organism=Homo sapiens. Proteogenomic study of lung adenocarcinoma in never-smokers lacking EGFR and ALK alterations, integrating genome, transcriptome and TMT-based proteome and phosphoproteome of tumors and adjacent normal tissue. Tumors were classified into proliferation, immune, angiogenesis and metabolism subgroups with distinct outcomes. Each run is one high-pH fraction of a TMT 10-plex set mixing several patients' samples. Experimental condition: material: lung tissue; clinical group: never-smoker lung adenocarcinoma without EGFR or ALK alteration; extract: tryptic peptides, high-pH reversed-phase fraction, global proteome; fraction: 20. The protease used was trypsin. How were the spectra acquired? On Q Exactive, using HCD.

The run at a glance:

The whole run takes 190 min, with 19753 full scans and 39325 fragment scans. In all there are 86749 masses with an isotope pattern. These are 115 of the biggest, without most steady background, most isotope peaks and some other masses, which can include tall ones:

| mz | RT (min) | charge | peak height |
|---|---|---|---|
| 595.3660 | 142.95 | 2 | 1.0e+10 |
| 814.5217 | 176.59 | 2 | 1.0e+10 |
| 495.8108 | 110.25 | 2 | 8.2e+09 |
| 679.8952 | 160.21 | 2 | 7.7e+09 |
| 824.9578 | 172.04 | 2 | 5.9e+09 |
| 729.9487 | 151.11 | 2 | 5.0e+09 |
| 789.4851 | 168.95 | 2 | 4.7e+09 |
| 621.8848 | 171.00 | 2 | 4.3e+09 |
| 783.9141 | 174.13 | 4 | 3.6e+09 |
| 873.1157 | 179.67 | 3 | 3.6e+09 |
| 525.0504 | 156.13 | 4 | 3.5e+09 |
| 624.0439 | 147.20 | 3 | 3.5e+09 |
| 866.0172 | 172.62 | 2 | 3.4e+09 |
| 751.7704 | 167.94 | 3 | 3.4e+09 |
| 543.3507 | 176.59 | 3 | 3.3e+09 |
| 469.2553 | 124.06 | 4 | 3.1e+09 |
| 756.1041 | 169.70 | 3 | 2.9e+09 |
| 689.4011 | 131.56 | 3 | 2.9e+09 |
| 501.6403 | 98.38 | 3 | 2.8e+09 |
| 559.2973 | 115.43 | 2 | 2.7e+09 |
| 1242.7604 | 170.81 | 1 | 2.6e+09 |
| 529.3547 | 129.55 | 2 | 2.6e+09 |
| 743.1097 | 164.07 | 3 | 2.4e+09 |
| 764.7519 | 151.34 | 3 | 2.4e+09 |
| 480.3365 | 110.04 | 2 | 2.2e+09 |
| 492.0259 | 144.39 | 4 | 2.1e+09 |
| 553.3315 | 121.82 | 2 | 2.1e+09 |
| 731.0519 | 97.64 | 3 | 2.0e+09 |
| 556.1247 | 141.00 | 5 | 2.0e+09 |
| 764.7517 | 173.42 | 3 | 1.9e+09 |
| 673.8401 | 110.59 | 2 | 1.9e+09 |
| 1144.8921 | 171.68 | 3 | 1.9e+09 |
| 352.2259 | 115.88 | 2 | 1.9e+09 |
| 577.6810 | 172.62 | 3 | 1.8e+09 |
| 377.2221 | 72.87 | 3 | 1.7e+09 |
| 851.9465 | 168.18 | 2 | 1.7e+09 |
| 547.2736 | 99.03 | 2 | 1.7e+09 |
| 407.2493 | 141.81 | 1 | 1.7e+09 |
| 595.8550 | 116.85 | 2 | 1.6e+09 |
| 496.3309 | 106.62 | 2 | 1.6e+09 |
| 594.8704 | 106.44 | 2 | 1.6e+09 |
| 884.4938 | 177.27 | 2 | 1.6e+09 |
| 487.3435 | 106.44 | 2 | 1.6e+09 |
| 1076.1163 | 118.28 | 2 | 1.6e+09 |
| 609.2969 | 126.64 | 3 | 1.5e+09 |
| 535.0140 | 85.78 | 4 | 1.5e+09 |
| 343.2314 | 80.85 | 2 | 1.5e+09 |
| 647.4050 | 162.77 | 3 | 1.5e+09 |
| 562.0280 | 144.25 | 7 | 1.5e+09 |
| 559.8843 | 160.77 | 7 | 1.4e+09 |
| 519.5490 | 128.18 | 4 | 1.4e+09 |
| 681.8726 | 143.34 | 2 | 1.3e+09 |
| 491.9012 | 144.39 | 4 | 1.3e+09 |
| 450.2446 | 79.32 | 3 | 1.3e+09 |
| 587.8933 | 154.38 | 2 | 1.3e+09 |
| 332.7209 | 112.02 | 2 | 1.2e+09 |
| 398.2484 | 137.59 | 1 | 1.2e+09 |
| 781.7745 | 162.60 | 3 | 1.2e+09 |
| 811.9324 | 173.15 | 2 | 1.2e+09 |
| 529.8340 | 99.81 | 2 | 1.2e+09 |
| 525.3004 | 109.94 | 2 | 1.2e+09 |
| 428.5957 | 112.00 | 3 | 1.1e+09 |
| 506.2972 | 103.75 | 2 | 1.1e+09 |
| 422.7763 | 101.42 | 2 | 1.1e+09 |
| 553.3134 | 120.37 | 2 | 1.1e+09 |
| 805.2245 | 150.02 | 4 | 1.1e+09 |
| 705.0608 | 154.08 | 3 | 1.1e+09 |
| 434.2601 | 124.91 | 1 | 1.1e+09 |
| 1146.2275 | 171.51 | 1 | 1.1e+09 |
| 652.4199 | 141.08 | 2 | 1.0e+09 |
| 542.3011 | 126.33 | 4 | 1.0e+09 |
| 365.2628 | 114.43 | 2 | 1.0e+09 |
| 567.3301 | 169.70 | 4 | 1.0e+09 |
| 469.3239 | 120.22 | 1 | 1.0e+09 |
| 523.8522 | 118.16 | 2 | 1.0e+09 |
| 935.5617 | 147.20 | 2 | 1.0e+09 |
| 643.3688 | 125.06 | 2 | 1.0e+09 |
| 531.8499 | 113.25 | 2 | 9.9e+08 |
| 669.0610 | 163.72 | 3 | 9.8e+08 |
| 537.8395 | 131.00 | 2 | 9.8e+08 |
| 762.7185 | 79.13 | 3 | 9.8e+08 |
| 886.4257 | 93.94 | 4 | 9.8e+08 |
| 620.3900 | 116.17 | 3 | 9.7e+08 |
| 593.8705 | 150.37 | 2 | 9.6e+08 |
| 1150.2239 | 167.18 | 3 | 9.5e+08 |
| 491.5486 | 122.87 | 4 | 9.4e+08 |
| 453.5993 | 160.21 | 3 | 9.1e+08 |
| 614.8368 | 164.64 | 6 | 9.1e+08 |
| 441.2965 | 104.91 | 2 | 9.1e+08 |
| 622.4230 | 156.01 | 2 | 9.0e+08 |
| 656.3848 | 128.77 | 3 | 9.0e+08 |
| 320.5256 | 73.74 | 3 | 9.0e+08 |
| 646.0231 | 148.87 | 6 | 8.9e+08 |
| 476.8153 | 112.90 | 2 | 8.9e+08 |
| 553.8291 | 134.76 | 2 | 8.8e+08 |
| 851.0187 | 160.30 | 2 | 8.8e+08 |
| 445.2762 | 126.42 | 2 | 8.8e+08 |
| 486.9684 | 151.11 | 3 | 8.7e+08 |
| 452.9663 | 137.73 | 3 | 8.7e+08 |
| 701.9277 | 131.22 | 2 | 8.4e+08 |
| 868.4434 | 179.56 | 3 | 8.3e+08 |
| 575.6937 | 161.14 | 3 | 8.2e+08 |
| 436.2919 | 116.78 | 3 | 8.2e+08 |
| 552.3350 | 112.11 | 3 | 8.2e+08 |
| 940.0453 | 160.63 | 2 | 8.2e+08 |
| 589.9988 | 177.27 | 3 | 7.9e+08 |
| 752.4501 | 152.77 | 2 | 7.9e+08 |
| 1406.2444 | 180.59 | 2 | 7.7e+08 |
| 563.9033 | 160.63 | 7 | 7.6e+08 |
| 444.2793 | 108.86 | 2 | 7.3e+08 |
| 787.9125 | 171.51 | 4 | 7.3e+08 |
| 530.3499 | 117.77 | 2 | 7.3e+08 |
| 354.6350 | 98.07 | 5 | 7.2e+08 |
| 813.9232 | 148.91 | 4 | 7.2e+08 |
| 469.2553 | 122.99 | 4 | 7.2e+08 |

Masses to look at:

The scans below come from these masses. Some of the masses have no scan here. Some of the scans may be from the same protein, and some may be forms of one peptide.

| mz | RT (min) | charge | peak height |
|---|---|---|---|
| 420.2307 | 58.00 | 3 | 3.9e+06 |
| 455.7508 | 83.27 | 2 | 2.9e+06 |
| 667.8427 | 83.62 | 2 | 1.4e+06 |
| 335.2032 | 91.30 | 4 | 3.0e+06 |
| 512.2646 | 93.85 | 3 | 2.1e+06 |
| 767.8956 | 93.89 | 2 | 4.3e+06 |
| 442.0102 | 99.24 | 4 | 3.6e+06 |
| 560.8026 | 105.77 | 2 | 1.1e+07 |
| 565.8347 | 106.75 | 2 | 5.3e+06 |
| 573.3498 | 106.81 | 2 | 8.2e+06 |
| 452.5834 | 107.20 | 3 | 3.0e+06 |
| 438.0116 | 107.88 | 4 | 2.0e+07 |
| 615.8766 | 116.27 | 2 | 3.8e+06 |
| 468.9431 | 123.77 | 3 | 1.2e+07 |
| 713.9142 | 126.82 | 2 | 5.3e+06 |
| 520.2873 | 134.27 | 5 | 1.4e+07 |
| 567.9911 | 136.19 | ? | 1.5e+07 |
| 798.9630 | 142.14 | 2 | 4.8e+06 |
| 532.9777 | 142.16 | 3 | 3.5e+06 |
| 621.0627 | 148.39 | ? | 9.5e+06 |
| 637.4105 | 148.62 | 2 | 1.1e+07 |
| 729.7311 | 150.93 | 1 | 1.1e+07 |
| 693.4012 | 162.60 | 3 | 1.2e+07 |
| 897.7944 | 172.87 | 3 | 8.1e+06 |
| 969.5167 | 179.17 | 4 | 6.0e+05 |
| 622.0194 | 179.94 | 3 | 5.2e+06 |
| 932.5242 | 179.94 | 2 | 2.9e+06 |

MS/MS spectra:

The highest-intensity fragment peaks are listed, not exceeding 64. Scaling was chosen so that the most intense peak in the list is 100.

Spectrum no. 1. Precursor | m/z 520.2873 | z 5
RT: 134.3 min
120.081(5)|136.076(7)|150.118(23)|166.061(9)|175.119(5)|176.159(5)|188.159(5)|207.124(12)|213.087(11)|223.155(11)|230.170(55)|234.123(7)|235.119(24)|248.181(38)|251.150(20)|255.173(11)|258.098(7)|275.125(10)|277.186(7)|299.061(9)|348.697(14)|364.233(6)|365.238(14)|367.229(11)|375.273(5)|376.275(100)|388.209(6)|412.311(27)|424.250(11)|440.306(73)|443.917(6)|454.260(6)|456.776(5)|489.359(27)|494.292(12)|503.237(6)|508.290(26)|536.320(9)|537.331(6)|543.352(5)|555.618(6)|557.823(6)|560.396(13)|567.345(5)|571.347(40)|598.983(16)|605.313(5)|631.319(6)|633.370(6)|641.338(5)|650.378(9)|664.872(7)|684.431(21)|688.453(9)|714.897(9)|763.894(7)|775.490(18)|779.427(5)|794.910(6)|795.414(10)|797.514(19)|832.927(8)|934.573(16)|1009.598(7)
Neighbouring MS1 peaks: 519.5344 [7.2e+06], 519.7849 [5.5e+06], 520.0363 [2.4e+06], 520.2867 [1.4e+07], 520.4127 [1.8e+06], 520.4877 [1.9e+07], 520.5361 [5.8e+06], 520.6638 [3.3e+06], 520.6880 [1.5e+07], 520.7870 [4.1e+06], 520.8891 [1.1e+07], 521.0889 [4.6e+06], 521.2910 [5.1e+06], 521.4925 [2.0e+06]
Labelled peaks: 376.28 y1 | 489.36 y2 | 560.40 y3 | 688.45 y4 | 775.49 y5 | 456.78 y6^2 | 1009.60 y7 | 763.89 y11^2 | 440.31 b2 | 571.35 b3 | 684.43 b4 | 797.51 b5 | 934.57 b6 | 536.32 b7^2 | 650.38 b9^2 | 714.90 b10^2 | 794.91 b11^2 | 412.31 a2 | 543.35 a3 | 207.12 internal PH-28 | 223.16 internal IH-28 | 235.12 internal PH | 251.15 internal IH | 275.13 internal HH | 364.23 internal IIH | 388.21 internal IHH | 503.24 internal HHLD | 230.17 whole tag | 795.41 b11^2 iso1
Best hit: [TMT6plex]-PLMIIHHLDEC[Carbamidomethyl]PHSQALK[TMT6plex] - 0.99

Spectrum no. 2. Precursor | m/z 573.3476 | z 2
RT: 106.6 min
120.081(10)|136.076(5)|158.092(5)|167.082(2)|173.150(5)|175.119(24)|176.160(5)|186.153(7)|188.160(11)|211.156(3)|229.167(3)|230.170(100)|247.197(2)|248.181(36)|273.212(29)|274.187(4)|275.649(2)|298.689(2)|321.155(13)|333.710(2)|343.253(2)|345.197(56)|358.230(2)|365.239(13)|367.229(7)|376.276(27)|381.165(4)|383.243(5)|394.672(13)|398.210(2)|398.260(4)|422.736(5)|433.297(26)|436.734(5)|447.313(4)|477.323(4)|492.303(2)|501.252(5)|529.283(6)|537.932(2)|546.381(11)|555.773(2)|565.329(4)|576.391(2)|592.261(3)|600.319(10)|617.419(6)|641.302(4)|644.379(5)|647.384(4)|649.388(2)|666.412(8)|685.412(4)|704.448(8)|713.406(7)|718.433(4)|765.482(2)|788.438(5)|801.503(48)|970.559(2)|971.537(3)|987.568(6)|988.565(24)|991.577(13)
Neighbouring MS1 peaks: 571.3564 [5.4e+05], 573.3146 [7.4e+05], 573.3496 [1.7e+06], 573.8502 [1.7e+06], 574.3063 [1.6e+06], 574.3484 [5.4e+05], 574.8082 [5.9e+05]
Labelled peaks: 376.28 y1 | 433.30 y2 | 546.38 y3 | 617.42 y4 | 704.45 y5 | 801.50 y6 | 345.20 b1 | 529.28 b3 | 600.32 b4 | 713.41 b5 | 685.41 a5 | 230.17 whole tag
Best hit: [TMT6plex]-DPSAIGK[TMT6plex] - 0.90

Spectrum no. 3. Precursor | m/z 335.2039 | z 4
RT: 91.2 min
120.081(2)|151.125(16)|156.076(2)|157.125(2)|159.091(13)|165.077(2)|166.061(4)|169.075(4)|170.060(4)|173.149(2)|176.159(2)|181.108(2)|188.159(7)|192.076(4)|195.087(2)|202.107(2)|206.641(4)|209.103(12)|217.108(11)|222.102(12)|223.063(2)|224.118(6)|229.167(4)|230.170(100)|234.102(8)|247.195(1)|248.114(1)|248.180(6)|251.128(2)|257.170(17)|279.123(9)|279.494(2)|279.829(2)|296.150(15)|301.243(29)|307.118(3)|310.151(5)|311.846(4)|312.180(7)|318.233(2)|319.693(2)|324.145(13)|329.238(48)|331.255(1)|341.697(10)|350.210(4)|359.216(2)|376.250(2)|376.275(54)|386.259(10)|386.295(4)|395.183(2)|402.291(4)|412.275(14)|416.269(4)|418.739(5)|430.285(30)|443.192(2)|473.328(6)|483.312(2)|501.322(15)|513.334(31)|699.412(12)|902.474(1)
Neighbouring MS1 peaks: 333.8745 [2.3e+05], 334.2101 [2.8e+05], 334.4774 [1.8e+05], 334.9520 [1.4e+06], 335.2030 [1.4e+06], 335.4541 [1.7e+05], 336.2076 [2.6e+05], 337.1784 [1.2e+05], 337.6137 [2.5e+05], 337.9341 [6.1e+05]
Labelled peaks: 376.28 y1 | 513.33 y2 | 257.17 y2^2 | 699.41 y3 | 350.21 y3^2 | 418.74 y4^2 | 279.49 y4^3 | 329.24 b1 | 430.29 b2 | 501.32 b3 | 319.69 b4^2 | 341.70 y3-17^2 | 412.28 b2-18 | 483.31 b3-18 | 301.24 a1 | 402.29 a2 | 473.33 a3 | 181.11 internal AH-28 | 209.10 internal AH | 296.15 internal HW-28 | 310.15 internal TAH | 324.15 internal HW | 395.18 internal AHW | 159.09 W immonium | 230.17 whole tag | 279.83 y4^3 iso1
Best hit: [TMT6plex]-VTAHWHK[TMT6plex] with an M+1 precursor - 0.99

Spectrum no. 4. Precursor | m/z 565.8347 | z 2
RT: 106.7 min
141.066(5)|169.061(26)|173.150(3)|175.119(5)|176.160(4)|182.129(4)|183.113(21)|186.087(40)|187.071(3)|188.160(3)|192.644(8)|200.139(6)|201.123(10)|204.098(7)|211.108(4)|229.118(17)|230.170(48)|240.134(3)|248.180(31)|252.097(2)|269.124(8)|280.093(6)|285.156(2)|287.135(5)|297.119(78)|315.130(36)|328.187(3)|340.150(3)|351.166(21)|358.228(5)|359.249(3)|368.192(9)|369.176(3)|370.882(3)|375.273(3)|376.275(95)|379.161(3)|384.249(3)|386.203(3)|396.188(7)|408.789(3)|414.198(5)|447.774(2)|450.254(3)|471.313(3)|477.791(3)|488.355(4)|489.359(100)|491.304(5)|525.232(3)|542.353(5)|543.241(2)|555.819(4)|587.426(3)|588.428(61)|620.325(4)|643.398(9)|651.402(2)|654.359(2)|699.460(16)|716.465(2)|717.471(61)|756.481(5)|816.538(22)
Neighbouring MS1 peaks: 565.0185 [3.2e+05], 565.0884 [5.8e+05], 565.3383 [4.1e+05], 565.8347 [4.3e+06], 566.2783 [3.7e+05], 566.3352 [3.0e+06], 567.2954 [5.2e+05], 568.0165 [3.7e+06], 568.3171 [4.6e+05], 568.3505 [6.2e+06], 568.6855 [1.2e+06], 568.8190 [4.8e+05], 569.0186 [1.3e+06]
Labelled peaks: 376.28 y1 | 489.36 y2 | 588.43 y3 | 717.47 y4 | 816.54 y5 | 187.07 b2 | 315.13 b3 | 414.20 b4 | 543.24 b5 | 359.25 y1-17 | 699.46 y4-18 | 169.06 b2-18 | 297.12 b3-18 | 396.19 b4-18 | 525.23 b5-18 | 287.14 a3 | 386.20 a4 | 186.09 internal GQ | 201.12 internal VE-28 | 211.11 internal VE-18 | 229.12 internal VE | 285.16 internal GQV | 328.19 internal VEV | 230.17 whole tag
Best hit: EGQVEVLK[TMT6plex] - 0.99

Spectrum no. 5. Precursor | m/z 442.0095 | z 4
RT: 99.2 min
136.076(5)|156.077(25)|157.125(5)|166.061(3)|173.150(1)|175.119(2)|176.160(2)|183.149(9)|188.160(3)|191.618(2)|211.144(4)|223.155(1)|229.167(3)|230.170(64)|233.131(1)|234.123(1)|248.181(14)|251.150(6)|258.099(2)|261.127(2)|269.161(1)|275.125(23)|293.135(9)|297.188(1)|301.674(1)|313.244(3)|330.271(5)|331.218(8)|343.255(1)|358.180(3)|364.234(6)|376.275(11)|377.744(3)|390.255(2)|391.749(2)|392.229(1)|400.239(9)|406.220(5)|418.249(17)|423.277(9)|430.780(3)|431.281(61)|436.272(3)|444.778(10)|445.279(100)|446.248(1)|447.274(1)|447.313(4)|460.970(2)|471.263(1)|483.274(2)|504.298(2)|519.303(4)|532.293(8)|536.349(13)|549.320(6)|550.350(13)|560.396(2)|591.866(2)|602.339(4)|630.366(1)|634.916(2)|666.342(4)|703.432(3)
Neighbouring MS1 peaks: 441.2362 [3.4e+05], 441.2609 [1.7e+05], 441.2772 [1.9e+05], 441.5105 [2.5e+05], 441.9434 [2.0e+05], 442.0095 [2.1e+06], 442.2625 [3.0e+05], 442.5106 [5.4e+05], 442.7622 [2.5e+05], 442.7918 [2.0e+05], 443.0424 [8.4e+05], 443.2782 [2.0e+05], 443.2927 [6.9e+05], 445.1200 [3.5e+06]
Labelled peaks: 156.08 y1 | 293.14 y2 | 406.22 y3 | 136.08 y3^3 | 519.30 y4 | 666.34 y5 | 331.22 b1 | 418.25 b2 | 532.29 b3 | 445.28 b4^2 | 550.35 b6^2 | 275.13 y2-18 | 602.34 y5-64 | 400.24 b2-18 | 436.27 b4-18^2 | 390.26 a2 | 504.30 a3 | 183.15 internal PL-28 | 211.14 internal PL | 223.16 internal IH-28 | 233.13 internal LM[Oxidation]-28 | 251.15 internal IH | 261.13 internal LM[Oxidation] | 358.18 internal PLM[Oxidation] | 364.23 internal IIH | 471.26 internal PLM[Oxidation]I | 230.17 whole tag
Best hit: [TMT6plex]-TSNK[TMT6plex]PLM[Oxidation]IIHH - 0.99

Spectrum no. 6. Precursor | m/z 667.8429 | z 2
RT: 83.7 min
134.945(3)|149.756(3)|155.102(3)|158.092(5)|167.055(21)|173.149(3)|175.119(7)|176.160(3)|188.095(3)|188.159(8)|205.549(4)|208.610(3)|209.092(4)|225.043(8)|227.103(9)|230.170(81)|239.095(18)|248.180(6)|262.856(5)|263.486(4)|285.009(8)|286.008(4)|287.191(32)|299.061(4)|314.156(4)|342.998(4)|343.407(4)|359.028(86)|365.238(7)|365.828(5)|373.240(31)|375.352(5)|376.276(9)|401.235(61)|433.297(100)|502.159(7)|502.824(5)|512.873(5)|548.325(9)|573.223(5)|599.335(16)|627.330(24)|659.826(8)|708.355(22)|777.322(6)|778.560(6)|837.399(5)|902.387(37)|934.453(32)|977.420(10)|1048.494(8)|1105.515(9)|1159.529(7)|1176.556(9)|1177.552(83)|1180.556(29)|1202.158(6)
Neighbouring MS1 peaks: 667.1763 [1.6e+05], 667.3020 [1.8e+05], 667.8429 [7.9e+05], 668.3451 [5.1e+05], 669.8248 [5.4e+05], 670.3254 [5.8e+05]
Labelled peaks: 376.28 y1 | 433.30 y2 | 548.33 y3 | 708.36 y4 | 837.40 y5 | 934.45 y6 | 1048.49 y7 | 287.19 b1 | 401.24 b2 | 627.33 b4 | 902.39 b6 | 373.24 a2 | 599.34 a4 | 209.09 internal PE-18 | 227.10 internal PE | 502.16 internal PEC[Carbamidomethyl]D | 230.17 whole tag
Best hit: [TMT6plex]-GNPEC[Carbamidomethyl]DGK[TMT6plex] - 0.99

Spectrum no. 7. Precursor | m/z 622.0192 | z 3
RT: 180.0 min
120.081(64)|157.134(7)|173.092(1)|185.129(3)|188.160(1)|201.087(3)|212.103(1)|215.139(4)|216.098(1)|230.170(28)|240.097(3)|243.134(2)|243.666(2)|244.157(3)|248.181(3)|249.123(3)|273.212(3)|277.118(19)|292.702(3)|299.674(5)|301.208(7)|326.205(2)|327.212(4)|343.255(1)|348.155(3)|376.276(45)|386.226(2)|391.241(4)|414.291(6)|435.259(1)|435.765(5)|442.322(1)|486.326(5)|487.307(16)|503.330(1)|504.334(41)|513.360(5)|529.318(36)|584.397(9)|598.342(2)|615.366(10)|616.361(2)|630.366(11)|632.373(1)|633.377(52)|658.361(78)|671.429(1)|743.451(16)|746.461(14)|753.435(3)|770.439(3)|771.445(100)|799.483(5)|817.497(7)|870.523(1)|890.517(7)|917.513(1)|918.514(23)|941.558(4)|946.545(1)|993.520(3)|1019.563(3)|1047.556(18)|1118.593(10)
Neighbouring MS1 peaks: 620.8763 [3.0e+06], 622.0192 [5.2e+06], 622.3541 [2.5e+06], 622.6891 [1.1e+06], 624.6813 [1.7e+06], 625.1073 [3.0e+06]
Labelled peaks: 376.28 y1 | 504.33 y2 | 633.38 y3 | 746.46 y4 | 817.50 y5 | 946.55 y6 | 301.21 b1 | 414.29 b2 | 529.32 b3 | 658.36 b4 | 771.45 b5 | 918.51 b6 | 1047.56 b7 | 1118.59 b8 | 486.33 y2-18 | 487.31 y2-17 | 244.16 y2-17^2 | 615.37 y3-18 | 799.48 y5-18 | 753.44 b5-18 | 273.21 a1 | 630.37 a4 | 743.45 a5 | 890.52 a6 | 1019.56 a7 | 157.13 internal AI-28 | 173.09 internal EA-28 | 185.13 internal AI | 201.09 internal EA | 215.14 internal EL-28 | 243.13 internal EL | 249.12 internal FE-28 | 277.12 internal FE | 348.16 internal FEA | 120.08 F immonium | 230.17 whole tag
Best hit: [TMT6plex]-ALDELFEAIEQK[TMT6plex] - 0.99

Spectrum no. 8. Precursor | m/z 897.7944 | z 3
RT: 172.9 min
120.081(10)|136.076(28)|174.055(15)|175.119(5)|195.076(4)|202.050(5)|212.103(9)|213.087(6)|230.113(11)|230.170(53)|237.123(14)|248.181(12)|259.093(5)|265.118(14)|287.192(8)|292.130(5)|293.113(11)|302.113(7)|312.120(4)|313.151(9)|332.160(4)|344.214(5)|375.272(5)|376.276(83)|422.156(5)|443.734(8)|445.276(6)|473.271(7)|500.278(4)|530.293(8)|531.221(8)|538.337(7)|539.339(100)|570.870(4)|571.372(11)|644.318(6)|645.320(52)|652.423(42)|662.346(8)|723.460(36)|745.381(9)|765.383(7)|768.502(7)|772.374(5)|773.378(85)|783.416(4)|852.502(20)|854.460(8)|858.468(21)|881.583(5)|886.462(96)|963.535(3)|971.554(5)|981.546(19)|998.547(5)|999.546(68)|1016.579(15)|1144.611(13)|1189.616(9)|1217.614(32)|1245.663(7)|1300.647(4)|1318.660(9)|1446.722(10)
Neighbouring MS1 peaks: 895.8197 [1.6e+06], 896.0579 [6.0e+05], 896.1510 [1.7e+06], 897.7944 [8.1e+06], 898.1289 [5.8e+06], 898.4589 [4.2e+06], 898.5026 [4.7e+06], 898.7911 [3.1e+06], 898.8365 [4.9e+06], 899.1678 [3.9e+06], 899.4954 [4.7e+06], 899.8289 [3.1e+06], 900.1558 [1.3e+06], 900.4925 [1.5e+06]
Labelled peaks: 376.28 y1 | 539.34 y2 | 652.42 y3 | 723.46 y4 | 852.50 y5 | 981.55 y6 | 1144.61 y7 | 1245.66 y8 | 287.19 b1 | 473.27 b2 | 530.29 b3 | 645.32 b4 | 773.38 b5 | 886.46 b6 | 999.55 b7 | 1217.61 b8 | 1318.66 b9 | 1446.72 b10 | 963.54 y6-18 | 1300.65 b9-18 | 445.28 a2 | 745.38 a5 | 858.47 a6 | 971.55 a7 | 1189.62 a8 | 212.10 internal TQ-18 | 230.11 internal TQ | 237.12 internal TY-28 | 259.09 internal EE | 265.12 internal TY | 293.11 internal YE | 332.16 internal IW[Dioxidation] | 422.16 internal YEE | 136.08 Y immonium | 230.17 whole tag
Best hit: [TMT6plex]-GWGDQLIW[Dioxidation]TQTYEEALYK[TMT6plex] - 0.90

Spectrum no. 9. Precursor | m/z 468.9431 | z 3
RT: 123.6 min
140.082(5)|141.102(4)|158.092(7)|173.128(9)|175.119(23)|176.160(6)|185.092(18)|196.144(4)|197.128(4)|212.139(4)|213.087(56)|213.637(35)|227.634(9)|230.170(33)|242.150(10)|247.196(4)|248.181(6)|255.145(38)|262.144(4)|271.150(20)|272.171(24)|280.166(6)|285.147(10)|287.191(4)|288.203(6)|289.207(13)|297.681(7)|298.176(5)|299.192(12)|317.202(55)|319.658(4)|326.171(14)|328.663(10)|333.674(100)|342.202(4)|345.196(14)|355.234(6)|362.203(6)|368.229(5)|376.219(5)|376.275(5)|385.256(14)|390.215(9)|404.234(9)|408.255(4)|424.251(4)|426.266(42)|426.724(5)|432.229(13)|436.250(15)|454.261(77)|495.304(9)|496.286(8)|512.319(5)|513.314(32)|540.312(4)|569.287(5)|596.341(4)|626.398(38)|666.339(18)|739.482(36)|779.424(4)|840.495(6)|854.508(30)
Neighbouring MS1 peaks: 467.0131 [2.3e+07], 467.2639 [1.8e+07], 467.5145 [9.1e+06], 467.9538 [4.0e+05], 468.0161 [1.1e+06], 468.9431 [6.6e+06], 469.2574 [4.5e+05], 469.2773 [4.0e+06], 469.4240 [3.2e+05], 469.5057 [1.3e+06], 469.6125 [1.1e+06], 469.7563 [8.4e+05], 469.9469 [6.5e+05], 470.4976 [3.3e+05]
Labelled peaks: 175.12 y1 | 272.17 y2 | 385.26 y3 | 513.31 y4 | 626.40 y5 | 739.48 y6 | 854.51 y7 | 317.20 b1 | 454.26 b2 | 227.63 b2^2 | 666.34 b4 | 333.67 b4^2 | 779.42 b5 | 390.22 b5^2 | 158.09 y1-17 | 255.15 y2-17 | 368.23 y3-17 | 495.30 y4-18 | 496.29 y4-17 | 436.25 b2-18 | 289.21 a1 | 426.27 a2 | 185.09 internal PD-28 | 213.09 internal PD | 242.15 internal LQ | 326.17 internal PDL | 342.20 internal DLL | 355.23 internal LLQ | 230.17 whole tag
Best hit: [TMT6plex]-SHPDLLQLPR - 0.99

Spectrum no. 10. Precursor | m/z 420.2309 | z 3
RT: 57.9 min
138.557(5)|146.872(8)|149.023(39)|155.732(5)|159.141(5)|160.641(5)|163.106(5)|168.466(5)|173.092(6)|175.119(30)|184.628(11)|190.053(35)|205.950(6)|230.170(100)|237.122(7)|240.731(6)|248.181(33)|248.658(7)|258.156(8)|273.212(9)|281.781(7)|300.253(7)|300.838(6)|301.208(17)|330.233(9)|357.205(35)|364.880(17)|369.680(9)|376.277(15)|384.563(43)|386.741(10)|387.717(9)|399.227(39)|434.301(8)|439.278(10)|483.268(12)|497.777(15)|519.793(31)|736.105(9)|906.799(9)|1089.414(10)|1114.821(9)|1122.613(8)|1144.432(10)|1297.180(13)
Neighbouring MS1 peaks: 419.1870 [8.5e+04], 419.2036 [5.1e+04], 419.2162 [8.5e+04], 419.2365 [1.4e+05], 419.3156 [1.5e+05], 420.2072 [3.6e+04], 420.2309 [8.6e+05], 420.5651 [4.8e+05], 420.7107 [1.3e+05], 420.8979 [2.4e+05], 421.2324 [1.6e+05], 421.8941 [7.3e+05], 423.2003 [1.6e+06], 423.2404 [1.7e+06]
Labelled peaks: no assignments
Best hit: none found

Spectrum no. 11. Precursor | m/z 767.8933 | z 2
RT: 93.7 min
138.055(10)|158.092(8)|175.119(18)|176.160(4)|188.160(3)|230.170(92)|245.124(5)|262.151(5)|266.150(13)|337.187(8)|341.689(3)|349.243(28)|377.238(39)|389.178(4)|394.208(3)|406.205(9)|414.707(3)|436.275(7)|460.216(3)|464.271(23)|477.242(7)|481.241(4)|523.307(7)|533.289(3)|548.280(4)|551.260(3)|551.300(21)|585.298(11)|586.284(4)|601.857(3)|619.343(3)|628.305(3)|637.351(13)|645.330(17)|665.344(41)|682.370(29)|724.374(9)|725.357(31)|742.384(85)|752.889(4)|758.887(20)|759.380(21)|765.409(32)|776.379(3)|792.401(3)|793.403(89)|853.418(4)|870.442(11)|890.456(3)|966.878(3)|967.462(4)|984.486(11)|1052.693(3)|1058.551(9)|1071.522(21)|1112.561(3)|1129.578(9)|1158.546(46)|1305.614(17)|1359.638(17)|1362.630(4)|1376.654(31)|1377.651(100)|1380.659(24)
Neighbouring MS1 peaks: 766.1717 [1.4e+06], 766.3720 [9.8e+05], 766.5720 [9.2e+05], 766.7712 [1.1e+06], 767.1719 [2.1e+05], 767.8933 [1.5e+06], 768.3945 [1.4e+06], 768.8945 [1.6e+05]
Labelled peaks: 175.12 y1 | 262.15 y2 | 406.21 y4 | 477.24 y5 | 548.28 y6 | 645.33 y7 | 742.38 y8 | 870.44 y9 | 984.49 y10 | 1071.52 y11 | 1158.55 y12 | 377.24 b1 | 464.27 b2 | 551.30 b3 | 665.34 b4 | 793.40 b5 | 890.46 b6 | 1058.55 b8 | 1129.58 b9 | 158.09 y1-17 | 245.12 y2-17 | 389.18 y4-17 | 460.22 y5-17 | 628.31 y7-17 | 724.37 y8-18 | 725.36 y8-17 | 853.42 y9-17 | 967.46 y10-17 | 533.29 b3-18 | 776.38 b5-17 | 1112.56 b9-17 | 349.24 a1 | 436.28 a2 | 523.31 a3 | 637.35 a4 | 765.41 a5 | 758.89 prec-18^2 | 759.38 prec-17^2 | 266.15 internal PPA | 337.19 internal PPAA | 394.21 internal QPPA | 481.24 internal PPAAGS | 230.17 whole tag
Best hit: [TMT6plex]-FSSNQPPAAGSSR - 0.99

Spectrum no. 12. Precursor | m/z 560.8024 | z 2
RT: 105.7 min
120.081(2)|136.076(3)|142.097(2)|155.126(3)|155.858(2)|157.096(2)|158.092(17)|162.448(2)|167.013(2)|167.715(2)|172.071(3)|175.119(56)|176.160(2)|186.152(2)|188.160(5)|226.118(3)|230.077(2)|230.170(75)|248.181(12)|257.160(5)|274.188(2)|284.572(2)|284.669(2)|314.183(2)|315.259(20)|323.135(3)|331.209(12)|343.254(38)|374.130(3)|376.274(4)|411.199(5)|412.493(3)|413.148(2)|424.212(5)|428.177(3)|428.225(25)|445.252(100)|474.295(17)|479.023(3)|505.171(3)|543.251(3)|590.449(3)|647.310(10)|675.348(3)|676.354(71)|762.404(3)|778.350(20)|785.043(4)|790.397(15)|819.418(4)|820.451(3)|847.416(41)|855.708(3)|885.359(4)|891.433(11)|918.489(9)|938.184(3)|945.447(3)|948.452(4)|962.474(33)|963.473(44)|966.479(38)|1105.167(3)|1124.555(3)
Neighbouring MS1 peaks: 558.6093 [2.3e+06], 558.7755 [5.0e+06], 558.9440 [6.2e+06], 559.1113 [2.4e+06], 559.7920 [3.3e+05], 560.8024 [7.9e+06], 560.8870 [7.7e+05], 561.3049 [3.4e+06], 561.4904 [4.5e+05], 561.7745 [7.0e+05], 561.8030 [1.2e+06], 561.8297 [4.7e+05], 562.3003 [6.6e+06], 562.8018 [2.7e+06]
Labelled peaks: 175.12 y1 | 274.19 y2 | 331.21 y3 | 445.25 y4 | 647.31 y6 | 778.35 y7 | 343.25 b1 | 474.30 b2 | 676.35 b4 | 790.40 b5 | 847.42 b6 | 158.09 y1-17 | 257.16 y2-17 | 314.18 y3-17 | 428.23 y4-17 | 543.25 y5-17 | 315.26 a1 | 762.40 a5 | 819.42 a6 | 157.10 internal GV | 172.07 internal NG | 230.08 internal DN | 374.13 internal SDNG | 230.17 whole tag
Best hit: [TMT6plex]-LMSDNGVR - 0.99

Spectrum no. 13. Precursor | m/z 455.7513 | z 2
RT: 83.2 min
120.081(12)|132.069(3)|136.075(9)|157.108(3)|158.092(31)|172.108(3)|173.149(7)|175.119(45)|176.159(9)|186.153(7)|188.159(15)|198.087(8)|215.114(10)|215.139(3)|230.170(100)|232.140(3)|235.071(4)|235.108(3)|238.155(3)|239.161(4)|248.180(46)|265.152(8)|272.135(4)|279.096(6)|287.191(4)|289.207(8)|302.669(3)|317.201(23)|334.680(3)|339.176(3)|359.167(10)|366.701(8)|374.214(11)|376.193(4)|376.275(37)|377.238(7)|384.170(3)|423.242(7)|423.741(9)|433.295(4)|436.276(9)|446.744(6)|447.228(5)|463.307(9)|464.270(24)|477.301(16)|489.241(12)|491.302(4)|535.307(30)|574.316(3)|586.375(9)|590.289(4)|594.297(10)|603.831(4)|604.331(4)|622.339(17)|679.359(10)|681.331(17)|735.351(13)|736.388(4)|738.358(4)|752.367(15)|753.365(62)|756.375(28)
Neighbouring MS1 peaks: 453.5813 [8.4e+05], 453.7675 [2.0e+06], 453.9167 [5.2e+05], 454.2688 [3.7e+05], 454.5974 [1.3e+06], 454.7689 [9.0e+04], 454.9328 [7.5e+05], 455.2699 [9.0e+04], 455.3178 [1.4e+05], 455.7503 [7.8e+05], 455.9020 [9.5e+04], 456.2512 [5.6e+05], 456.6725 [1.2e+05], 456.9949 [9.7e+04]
Labelled peaks: 175.12 y1 | 232.14 y2 | 376.19 y4 | 447.23 y5 | 594.30 y6 | 317.20 b1 | 464.27 b2 | 535.31 b3 | 622.34 b4 | 679.36 b5 | 736.39 b6 | 157.11 y1-18 | 158.09 y1-17 | 215.11 y2-17 | 272.14 y3-17 | 359.17 y4-17 | 604.33 b4-18 | 289.21 a1 | 436.28 a2 | 446.74 prec-18^2 | 120.08 F immonium | 230.17 whole tag
Best hit: [TMT6plex]-SFASGGR - 0.99

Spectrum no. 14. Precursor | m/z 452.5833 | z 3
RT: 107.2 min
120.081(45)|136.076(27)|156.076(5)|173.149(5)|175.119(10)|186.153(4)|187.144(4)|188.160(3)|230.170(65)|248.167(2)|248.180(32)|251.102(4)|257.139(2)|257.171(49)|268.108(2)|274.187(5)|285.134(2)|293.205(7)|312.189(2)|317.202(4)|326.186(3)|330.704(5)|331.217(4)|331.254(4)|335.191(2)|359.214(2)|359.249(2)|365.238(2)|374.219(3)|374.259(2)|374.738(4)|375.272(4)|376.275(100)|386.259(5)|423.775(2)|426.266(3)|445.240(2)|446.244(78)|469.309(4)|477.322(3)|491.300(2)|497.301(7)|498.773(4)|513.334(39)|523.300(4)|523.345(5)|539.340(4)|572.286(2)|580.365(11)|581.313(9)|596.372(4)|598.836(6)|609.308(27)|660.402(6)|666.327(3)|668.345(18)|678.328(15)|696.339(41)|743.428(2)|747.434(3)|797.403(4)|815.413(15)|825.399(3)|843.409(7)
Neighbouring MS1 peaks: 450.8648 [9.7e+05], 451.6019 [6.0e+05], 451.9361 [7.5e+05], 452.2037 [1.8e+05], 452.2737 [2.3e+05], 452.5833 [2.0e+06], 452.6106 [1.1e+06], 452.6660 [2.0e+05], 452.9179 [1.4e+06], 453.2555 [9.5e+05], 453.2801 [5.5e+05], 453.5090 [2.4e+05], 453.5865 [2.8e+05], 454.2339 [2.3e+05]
Labelled peaks: 376.28 y1 | 513.33 y2 | 257.17 y2^2 | 660.40 y3 | 330.70 y3^2 | 747.43 y4 | 374.22 y4^2 | 331.22 b1 | 446.24 b2 | 609.31 b3 | 696.34 b4 | 843.41 b5 | 359.25 y1-17 | 678.33 b4-18 | 825.40 b5-18 | 581.31 a3 | 668.35 a4 | 815.41 a5 | 251.10 internal YS | 257.14 internal FH-28 | 285.13 internal FH | 120.08 F immonium | 136.08 Y immonium | 230.17 whole tag
Best hit: [TMT6plex]-TDYSFHK[TMT6plex] - 0.99

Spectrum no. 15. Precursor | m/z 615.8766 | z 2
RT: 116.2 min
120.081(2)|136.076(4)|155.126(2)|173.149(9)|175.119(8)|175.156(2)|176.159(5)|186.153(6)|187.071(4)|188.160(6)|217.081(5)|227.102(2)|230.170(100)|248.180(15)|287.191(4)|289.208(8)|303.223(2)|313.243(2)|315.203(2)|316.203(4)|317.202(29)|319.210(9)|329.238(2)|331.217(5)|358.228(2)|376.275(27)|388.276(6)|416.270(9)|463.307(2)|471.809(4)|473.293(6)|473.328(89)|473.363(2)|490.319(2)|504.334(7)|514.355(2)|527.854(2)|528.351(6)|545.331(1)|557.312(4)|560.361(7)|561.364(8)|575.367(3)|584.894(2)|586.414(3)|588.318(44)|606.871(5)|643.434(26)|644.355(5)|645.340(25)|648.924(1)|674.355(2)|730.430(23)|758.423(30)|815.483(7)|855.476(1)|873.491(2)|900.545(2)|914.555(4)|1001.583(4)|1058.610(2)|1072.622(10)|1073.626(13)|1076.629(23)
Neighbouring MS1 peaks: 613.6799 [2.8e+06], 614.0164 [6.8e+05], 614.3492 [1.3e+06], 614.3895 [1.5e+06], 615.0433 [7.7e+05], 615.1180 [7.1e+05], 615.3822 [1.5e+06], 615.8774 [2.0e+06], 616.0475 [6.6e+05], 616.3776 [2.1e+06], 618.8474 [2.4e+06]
Labelled peaks: 376.28 y1 | 473.33 y2 | 586.41 y3 | 643.43 y4 | 815.48 y6 | 914.56 y7 | 317.20 b1 | 416.27 b2 | 473.29 b3 | 588.32 b4 | 645.34 b5 | 758.42 b6 | 855.48 b7 | 289.21 a1 | 388.28 a2 | 730.43 a6 | 606.87 prec-18^2 | 230.17 whole tag
Best hit: [TMT6plex]-SVGDGLPK[TMT6plex] - 0.99

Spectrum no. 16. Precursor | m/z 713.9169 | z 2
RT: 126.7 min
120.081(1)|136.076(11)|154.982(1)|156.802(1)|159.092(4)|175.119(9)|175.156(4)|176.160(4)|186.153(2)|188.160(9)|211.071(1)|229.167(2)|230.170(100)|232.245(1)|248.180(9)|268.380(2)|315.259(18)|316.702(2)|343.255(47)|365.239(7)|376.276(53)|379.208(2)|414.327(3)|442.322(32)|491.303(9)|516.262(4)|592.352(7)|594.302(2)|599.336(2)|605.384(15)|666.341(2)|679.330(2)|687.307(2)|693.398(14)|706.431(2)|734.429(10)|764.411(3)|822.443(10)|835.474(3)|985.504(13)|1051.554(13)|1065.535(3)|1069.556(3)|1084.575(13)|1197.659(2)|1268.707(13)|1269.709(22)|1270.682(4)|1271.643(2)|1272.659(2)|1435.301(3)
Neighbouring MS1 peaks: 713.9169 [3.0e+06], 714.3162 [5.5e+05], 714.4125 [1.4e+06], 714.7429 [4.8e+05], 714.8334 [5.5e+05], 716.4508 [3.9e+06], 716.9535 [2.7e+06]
Labelled peaks: 376.28 y1 | 491.30 y2 | 592.35 y3 | 693.40 y4 | 822.44 y5 | 985.50 y6 | 1084.58 y7 | 343.26 b1 | 442.32 b2 | 605.38 b3 | 734.43 b4 | 835.47 b5 | 1051.55 b7 | 315.26 a1 | 414.33 a2 | 706.43 a4 | 136.08 Y immonium | 230.17 whole tag
Best hit: [TMT6plex]-LVYETTDK[TMT6plex] - 0.99

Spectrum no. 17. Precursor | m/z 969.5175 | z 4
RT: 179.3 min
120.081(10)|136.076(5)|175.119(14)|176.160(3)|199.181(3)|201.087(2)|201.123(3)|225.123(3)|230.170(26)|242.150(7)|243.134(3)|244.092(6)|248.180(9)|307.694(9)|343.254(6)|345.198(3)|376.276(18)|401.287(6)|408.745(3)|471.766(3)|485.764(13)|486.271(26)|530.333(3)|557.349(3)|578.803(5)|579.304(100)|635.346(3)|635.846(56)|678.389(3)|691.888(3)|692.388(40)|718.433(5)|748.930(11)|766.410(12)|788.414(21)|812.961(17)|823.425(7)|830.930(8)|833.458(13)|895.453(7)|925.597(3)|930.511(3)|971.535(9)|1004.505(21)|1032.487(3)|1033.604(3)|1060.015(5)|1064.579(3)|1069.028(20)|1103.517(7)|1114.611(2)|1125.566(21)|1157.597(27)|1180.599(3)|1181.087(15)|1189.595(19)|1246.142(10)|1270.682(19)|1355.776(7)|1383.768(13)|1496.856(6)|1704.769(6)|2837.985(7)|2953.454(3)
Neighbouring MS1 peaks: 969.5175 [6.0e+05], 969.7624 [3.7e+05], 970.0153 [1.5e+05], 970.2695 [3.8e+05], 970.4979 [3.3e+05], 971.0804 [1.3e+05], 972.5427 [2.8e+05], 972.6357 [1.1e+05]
Labelled peaks: 175.12 y1 | 401.29 y3 | 530.33 y4 | 788.41 y6 | 1032.49 y8 | 1103.52 y9 | 766.41 y11^2 | 830.93 y12^2 | 895.45 y13^2 | 1004.51 y15^2 | 1069.03 y16^2 | 1125.57 y17^2 | 1189.60 y18^2 | 1246.14 y19^2 | 343.25 b1 | 307.69 b3^2 | 971.54 b6 | 486.27 b6^2 | 1157.60 b8 | 579.30 b8^2 | 1270.68 b9 | 635.85 b9^2 | 1383.77 b10 | 692.39 b10^2 | 1496.86 b11 | 748.93 b11^2 | 812.96 b12^2 | 1060.02 y16-18^2 | 1180.60 y18-18^2 | 1181.09 y18-17^2 | 1355.78 a10 | 201.09 internal EA | 225.12 internal LE-18 | 242.15 internal IQ | 243.13 internal LE | 120.08 F immonium | 230.17 whole tag
Best hit: [TMT6plex]-LRDLEDADLLIQLEAFEEAK[TMT6plex]AEDEEELLR with an M+1 precursor - 0.99

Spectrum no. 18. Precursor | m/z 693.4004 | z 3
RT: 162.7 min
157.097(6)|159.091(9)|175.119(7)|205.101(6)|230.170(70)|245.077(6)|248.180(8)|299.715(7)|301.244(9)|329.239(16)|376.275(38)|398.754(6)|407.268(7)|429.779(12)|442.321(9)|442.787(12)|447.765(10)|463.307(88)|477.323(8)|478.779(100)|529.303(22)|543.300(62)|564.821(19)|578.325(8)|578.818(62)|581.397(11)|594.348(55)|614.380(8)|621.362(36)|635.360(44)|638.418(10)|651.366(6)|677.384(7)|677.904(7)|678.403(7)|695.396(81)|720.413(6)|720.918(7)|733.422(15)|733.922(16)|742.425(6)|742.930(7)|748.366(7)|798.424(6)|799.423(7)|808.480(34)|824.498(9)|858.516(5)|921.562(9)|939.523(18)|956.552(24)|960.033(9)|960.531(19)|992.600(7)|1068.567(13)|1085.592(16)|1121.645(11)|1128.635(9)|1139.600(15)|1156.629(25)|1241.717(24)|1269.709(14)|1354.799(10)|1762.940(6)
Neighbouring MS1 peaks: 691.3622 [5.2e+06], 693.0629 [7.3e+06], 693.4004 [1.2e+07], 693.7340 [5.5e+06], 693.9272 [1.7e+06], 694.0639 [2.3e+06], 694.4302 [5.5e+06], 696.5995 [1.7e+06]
Labelled peaks: 376.28 y1 | 463.31 y2 | 594.35 y3 | 695.40 y4 | 808.48 y5 | 921.56 y6 | 992.60 y7 | 1121.65 y8 | 329.24 b1 | 442.32 b2 | 299.72 b3^2 | 956.55 b6 | 478.78 b6^2 | 1085.59 b7 | 543.30 b7^2 | 1156.63 b8 | 578.82 b8^2 | 1269.71 b9 | 635.36 b9^2 | 742.43 b11^2 | 677.38 y4-18 | 581.40 b3-17 | 638.42 b4-17 | 824.50 b5-17 | 939.52 b6-17 | 1068.57 b7-17 | 1139.60 b8-17 | 733.42 b11-18^2 | 301.24 a1 | 1128.64 a8 | 1241.72 a9 | 245.08 internal DE | 159.09 W immonium | 230.17 whole tag | 733.92 b11-18^2 iso1 | 742.93 b11^2 iso1
Best hit: [TMT6plex]-VIRGWDEALLTMSK[TMT6plex] with an M+1 precursor - 0.99

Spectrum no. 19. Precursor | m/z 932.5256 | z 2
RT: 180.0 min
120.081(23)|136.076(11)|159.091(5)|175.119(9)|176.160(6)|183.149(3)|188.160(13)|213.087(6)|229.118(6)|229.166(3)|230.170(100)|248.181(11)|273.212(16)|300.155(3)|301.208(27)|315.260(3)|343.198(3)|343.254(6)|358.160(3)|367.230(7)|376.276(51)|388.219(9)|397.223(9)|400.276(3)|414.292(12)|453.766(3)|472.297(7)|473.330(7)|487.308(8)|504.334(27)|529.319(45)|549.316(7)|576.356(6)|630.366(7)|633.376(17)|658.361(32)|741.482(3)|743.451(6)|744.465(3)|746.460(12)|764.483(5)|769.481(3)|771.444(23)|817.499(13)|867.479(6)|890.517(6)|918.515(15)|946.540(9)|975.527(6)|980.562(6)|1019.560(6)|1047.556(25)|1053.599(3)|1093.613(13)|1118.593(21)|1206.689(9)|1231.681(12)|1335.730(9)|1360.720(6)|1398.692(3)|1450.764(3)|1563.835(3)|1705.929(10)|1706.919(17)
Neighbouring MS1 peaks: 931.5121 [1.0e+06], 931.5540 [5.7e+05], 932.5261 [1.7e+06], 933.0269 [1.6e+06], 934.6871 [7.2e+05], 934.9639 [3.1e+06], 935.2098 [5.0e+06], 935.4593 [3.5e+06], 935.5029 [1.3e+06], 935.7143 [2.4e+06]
The same neutral mass as scan 7, in a different charge state and at about the same time. Recurring here: scan 7's b7, b8, y1, y2, y3, y4, y5 and y6.
Labelled peaks: 376.28 y1 | 504.33 y2 | 633.38 y3 | 746.46 y4 | 817.50 y5 | 946.54 y6 | 1093.61 y7 | 1206.69 y8 | 1335.73 y9 | 1450.76 y10 | 1563.84 y11 | 301.21 b1 | 414.29 b2 | 529.32 b3 | 658.36 b4 | 771.44 b5 | 918.52 b6 | 1047.56 b7 | 1118.59 b8 | 1231.68 b9 | 1360.72 b10 | 487.31 y2-17 | 273.21 a1 | 630.37 a4 | 743.45 a5 | 890.52 a6 | 1019.56 a7 | 229.12 internal LD | 358.16 internal LDE | 120.08 F immonium | 230.17 whole tag
Best hit: [TMT6plex]-ALDELFEAIEQK[TMT6plex] - 0.99

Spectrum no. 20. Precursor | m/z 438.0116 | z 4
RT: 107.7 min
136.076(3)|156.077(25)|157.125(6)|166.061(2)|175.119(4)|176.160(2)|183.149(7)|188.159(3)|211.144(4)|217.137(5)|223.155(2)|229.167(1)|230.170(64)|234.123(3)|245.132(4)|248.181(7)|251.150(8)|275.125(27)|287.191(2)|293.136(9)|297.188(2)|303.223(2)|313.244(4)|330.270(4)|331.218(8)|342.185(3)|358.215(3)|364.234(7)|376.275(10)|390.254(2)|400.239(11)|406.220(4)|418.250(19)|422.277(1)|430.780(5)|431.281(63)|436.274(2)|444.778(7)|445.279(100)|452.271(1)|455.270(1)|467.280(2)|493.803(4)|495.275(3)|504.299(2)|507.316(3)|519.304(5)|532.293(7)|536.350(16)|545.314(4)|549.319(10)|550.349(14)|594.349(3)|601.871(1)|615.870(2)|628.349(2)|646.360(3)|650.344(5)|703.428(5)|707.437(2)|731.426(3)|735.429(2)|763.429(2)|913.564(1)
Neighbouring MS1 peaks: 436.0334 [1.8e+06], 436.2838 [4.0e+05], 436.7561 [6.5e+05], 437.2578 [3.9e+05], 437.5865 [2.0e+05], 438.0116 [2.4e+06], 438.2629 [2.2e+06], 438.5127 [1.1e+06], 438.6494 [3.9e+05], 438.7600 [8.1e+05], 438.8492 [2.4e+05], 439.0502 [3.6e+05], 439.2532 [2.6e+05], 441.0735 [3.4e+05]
Against scan 5, this peptide measures about 15.99 Da lighter. Recurring here: scan 5's b3, b4^2, b6^2, y1, y2, y3, y3^3 and y4. Moved by the same mass: scan 5's y5 to 650.34.
Labelled peaks: 156.08 y1 | 293.14 y2 | 406.22 y3 | 136.08 y3^3 | 519.30 y4 | 650.34 y5 | 763.43 y6 | 331.22 b1 | 418.25 b2 | 532.29 b3 | 445.28 b4^2 | 493.80 b5^2 | 550.35 b6^2 | 615.87 b7^2 | 275.13 y2-18 | 400.24 b2-18 | 436.27 b4-18^2 | 303.22 a1 | 390.25 a2 | 504.30 a3 | 183.15 internal PL-28 | 211.14 internal PL | 217.14 internal LM-28 | 223.16 internal IH-28 | 245.13 internal LM | 251.15 internal IH | 342.19 internal PLM | 358.22 internal LMI | 364.23 internal IIH | 455.27 internal PLMI | 495.28 internal MIIH | 230.17 whole tag
Best hit: [TMT6plex]-TSNK[TMT6plex]PLMIIHH - 0.99

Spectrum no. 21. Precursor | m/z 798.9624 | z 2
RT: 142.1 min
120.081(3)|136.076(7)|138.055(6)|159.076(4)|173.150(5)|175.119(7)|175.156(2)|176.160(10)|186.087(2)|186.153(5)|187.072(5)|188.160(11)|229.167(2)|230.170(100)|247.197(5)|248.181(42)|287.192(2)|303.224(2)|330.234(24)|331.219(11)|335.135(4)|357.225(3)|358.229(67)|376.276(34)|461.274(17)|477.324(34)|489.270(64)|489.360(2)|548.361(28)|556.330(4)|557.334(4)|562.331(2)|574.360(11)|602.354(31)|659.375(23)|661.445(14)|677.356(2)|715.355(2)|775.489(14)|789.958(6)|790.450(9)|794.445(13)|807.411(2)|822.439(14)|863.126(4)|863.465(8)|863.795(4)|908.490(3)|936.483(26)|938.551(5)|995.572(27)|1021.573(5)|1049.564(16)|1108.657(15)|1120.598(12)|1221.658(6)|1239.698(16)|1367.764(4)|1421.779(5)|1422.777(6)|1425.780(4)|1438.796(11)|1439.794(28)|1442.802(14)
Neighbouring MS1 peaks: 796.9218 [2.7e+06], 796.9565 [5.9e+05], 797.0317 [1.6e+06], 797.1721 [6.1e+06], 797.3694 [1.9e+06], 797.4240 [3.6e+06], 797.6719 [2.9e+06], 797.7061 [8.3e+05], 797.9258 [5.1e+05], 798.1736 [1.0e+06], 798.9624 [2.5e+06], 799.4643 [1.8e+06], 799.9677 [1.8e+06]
Labelled peaks: 376.28 y1 | 477.32 y2 | 548.36 y3 | 661.45 y4 | 775.49 y5 | 938.55 y6 | 995.57 y7 | 1108.66 y8 | 1239.70 y9 | 358.23 b1 | 489.27 b2 | 602.35 b3 | 659.38 b4 | 822.44 b5 | 936.48 b6 | 1049.56 b7 | 1120.60 b8 | 1221.66 b9 | 330.23 a1 | 461.27 a2 | 574.36 a3 | 794.45 a5 | 908.49 a6 | 1021.57 a7 | 789.96 prec-18^2 | 790.45 prec-17^2 | 335.14 internal GYN | 136.08 Y immonium | 230.17 whole tag
Best hit: [TMT6plex]-QMIGYNLATK[TMT6plex] - 0.99

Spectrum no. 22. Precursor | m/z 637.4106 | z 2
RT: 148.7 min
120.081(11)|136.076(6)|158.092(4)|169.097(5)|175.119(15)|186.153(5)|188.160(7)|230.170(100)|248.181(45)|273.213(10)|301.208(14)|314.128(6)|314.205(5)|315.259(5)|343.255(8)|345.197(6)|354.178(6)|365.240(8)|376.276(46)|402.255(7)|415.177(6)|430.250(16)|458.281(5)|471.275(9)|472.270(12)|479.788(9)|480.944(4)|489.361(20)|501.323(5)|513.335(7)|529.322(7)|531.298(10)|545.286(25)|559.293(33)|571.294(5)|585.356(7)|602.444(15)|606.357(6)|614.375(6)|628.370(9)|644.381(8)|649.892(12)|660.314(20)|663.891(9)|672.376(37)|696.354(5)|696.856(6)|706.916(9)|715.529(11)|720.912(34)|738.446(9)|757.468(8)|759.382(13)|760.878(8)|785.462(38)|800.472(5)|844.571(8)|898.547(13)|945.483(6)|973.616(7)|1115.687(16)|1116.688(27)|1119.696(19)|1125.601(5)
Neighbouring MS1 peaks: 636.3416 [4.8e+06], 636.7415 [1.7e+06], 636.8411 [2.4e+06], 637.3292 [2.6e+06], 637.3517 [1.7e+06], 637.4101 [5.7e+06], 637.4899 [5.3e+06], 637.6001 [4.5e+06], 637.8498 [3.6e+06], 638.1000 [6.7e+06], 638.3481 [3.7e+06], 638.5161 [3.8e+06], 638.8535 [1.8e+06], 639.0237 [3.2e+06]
Labelled peaks: 376.28 y1 | 489.36 y2 | 602.44 y3 | 715.53 y4 | 844.57 y5 | 973.62 y6 | 301.21 b1 | 430.25 b2 | 559.29 b3 | 672.38 b4 | 785.46 b5 | 898.55 b6 | 273.21 a1 | 402.26 a2 | 531.30 a3 | 644.38 a4 | 757.47 a5 | 230.17 whole tag
Best hit: [TMT6plex]-AEELLLK[TMT6plex] - 0.60; alternatively [TMT6plex]-AEEILIK[TMT6plex] - 0.35; alternatively [TMT6plex]-AEELILK[TMT6plex] - 0.05
I/L variants: identical fragment masses.

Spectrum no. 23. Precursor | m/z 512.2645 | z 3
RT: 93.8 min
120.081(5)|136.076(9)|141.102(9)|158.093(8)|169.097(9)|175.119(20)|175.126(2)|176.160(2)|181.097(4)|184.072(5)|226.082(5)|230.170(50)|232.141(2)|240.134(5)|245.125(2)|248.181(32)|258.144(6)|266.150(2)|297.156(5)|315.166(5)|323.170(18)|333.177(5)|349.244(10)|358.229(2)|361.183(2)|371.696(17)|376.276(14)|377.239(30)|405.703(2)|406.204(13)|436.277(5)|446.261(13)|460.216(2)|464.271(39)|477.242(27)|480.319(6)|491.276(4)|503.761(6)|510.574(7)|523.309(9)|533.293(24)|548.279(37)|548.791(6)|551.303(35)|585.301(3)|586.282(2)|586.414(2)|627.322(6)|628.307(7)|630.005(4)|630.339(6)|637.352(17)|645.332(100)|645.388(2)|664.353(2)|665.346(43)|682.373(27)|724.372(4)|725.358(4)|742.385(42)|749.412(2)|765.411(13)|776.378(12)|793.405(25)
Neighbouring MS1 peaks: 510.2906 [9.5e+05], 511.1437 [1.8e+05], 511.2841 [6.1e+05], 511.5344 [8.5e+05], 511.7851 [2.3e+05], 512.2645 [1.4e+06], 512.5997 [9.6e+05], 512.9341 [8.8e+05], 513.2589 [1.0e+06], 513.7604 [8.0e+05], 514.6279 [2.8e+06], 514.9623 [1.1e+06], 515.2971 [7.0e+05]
Same neutral mass as scan 11, in a different charge state and at about the same time. Recurring here: scan 11's b4, b5, y1, y4, y5, y6, y7 and y8.
Labelled peaks: 175.12 y1 | 406.20 y4 | 477.24 y5 | 548.28 y6 | 645.33 y7 | 323.17 y7^2 | 742.39 y8 | 371.70 y8^2 | 377.24 b1 | 464.27 b2 | 551.30 b3 | 665.35 b4 | 793.41 b5 | 158.09 y1-17 | 245.13 y2-17 | 460.22 y5-17 | 627.32 y7-18 | 628.31 y7-17 | 724.37 y8-18 | 725.36 y8-17 | 446.26 b2-18 | 533.29 b3-18 | 776.38 b5-17 | 349.24 a1 | 436.28 a2 | 523.31 a3 | 637.35 a4 | 765.41 a5 | 141.10 internal PA-28 | 169.10 internal PA | 240.13 internal PAA | 266.15 internal PPA | 297.16 internal PAAG | 120.08 F immonium | 230.17 whole tag
Best hit: [TMT6plex]-FSSNQPPAAGSSR - 0.99

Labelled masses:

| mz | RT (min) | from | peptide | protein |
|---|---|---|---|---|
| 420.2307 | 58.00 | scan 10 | not assigned | - |
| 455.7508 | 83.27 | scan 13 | [TMT6plex]-SFASGGR | PLXNB2 |
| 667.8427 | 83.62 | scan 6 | [TMT6plex]-GNPEC[Carbamidomethyl]DGK[TMT6plex] | ST14 |
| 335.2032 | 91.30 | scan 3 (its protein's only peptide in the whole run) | [TMT6plex]-VTAHWHK[TMT6plex] with an M+1 precursor | TRAPPC5 (rests on one peptide) |
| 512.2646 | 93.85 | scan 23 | [TMT6plex]-FSSNQPPAAGSSR | INF2 |
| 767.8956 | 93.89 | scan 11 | [TMT6plex]-FSSNQPPAAGSSR | INF2 |
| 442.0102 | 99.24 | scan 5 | [TMT6plex]-TSNK[TMT6plex]PLM[Oxidation]IIHH | AGR2 |
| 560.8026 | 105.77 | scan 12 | [TMT6plex]-LMSDNGVR | SUCLG2 |
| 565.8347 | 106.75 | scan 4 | EGQVEVLK[TMT6plex] | CAVIN1 |
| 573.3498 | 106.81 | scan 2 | [TMT6plex]-DPSAIGK[TMT6plex] | CASP6 |
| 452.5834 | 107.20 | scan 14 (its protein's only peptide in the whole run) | [TMT6plex]-TDYSFHK[TMT6plex] | HLA-DPA1 (rests on one peptide) |
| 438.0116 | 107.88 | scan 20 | [TMT6plex]-TSNK[TMT6plex]PLMIIHH | AGR2 |
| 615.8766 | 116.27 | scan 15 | [TMT6plex]-SVGDGLPK[TMT6plex] | MYO1F |
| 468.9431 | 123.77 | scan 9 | [TMT6plex]-SHPDLLQLPR | INF2 |
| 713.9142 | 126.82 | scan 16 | [TMT6plex]-LVYETTDK[TMT6plex] | AGR2 |
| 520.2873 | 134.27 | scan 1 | [TMT6plex]-PLMIIHHLDEC[Carbamidomethyl]PHSQALK[TMT6plex] | AGR2 |
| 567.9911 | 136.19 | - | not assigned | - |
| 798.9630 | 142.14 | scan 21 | [TMT6plex]-QMIGYNLATK[TMT6plex] | SUCLG2 |
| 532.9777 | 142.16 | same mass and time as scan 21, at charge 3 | [TMT6plex]-QMIGYNLATK[TMT6plex] | SUCLG2 |
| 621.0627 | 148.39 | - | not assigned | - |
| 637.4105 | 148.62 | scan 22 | [TMT6plex]-AEELLLK[TMT6plex] (I or L uncertain) | CASP6 (or a close relative) |
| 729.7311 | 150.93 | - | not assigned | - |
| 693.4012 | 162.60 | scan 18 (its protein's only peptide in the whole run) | [TMT6plex]-VIRGWDEALLTMSK[TMT6plex] with an M+1 precursor | FKBP3 (rests on one peptide) |
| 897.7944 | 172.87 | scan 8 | [TMT6plex]-GWGDQLIW[Dioxidation]TQTYEEALYK[TMT6plex] | AGR2 |
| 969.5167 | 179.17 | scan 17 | [TMT6plex]-LRDLEDADLLIQLEAFEEAK[TMT6plex]AEDEEELLR with an M+1 precursor | INF2 |
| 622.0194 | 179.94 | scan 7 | [TMT6plex]-ALDELFEAIEQK[TMT6plex] | INF2 |
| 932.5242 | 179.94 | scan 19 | [TMT6plex]-ALDELFEAIEQK[TMT6plex] | INF2 |

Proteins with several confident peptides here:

- Scans 1, 5, 8, 16 and 20: 4 peptides of Anterior gradient protein 2 homolog (AGR2, O95994). These scans cover residues 47-64, 67-88 and 109-116 of its 175 residues.
- Scans 2 and 22: 2 peptides of Caspase-6 (CASP6, P55212). These scans cover residues 93-99 and 266-272 of its 293 residues. 1 of the peptides could also come from a close relative.
- Scans 7, 9, 11, 17, 19 and 23: 4 peptides of Inverted formin-2 (INF2, Q27J81). These scans cover residues 233-261, 811-820, 878-889 and 1116-1128 of its 1249 residues.
- Scans 12 and 21: 2 peptides of Succinate--CoA ligase [GDP-forming] subunit beta, mitochondrial (SUCLG2, Q96I99). These scans cover residues 48-55 and 119-128 of its 432 residues.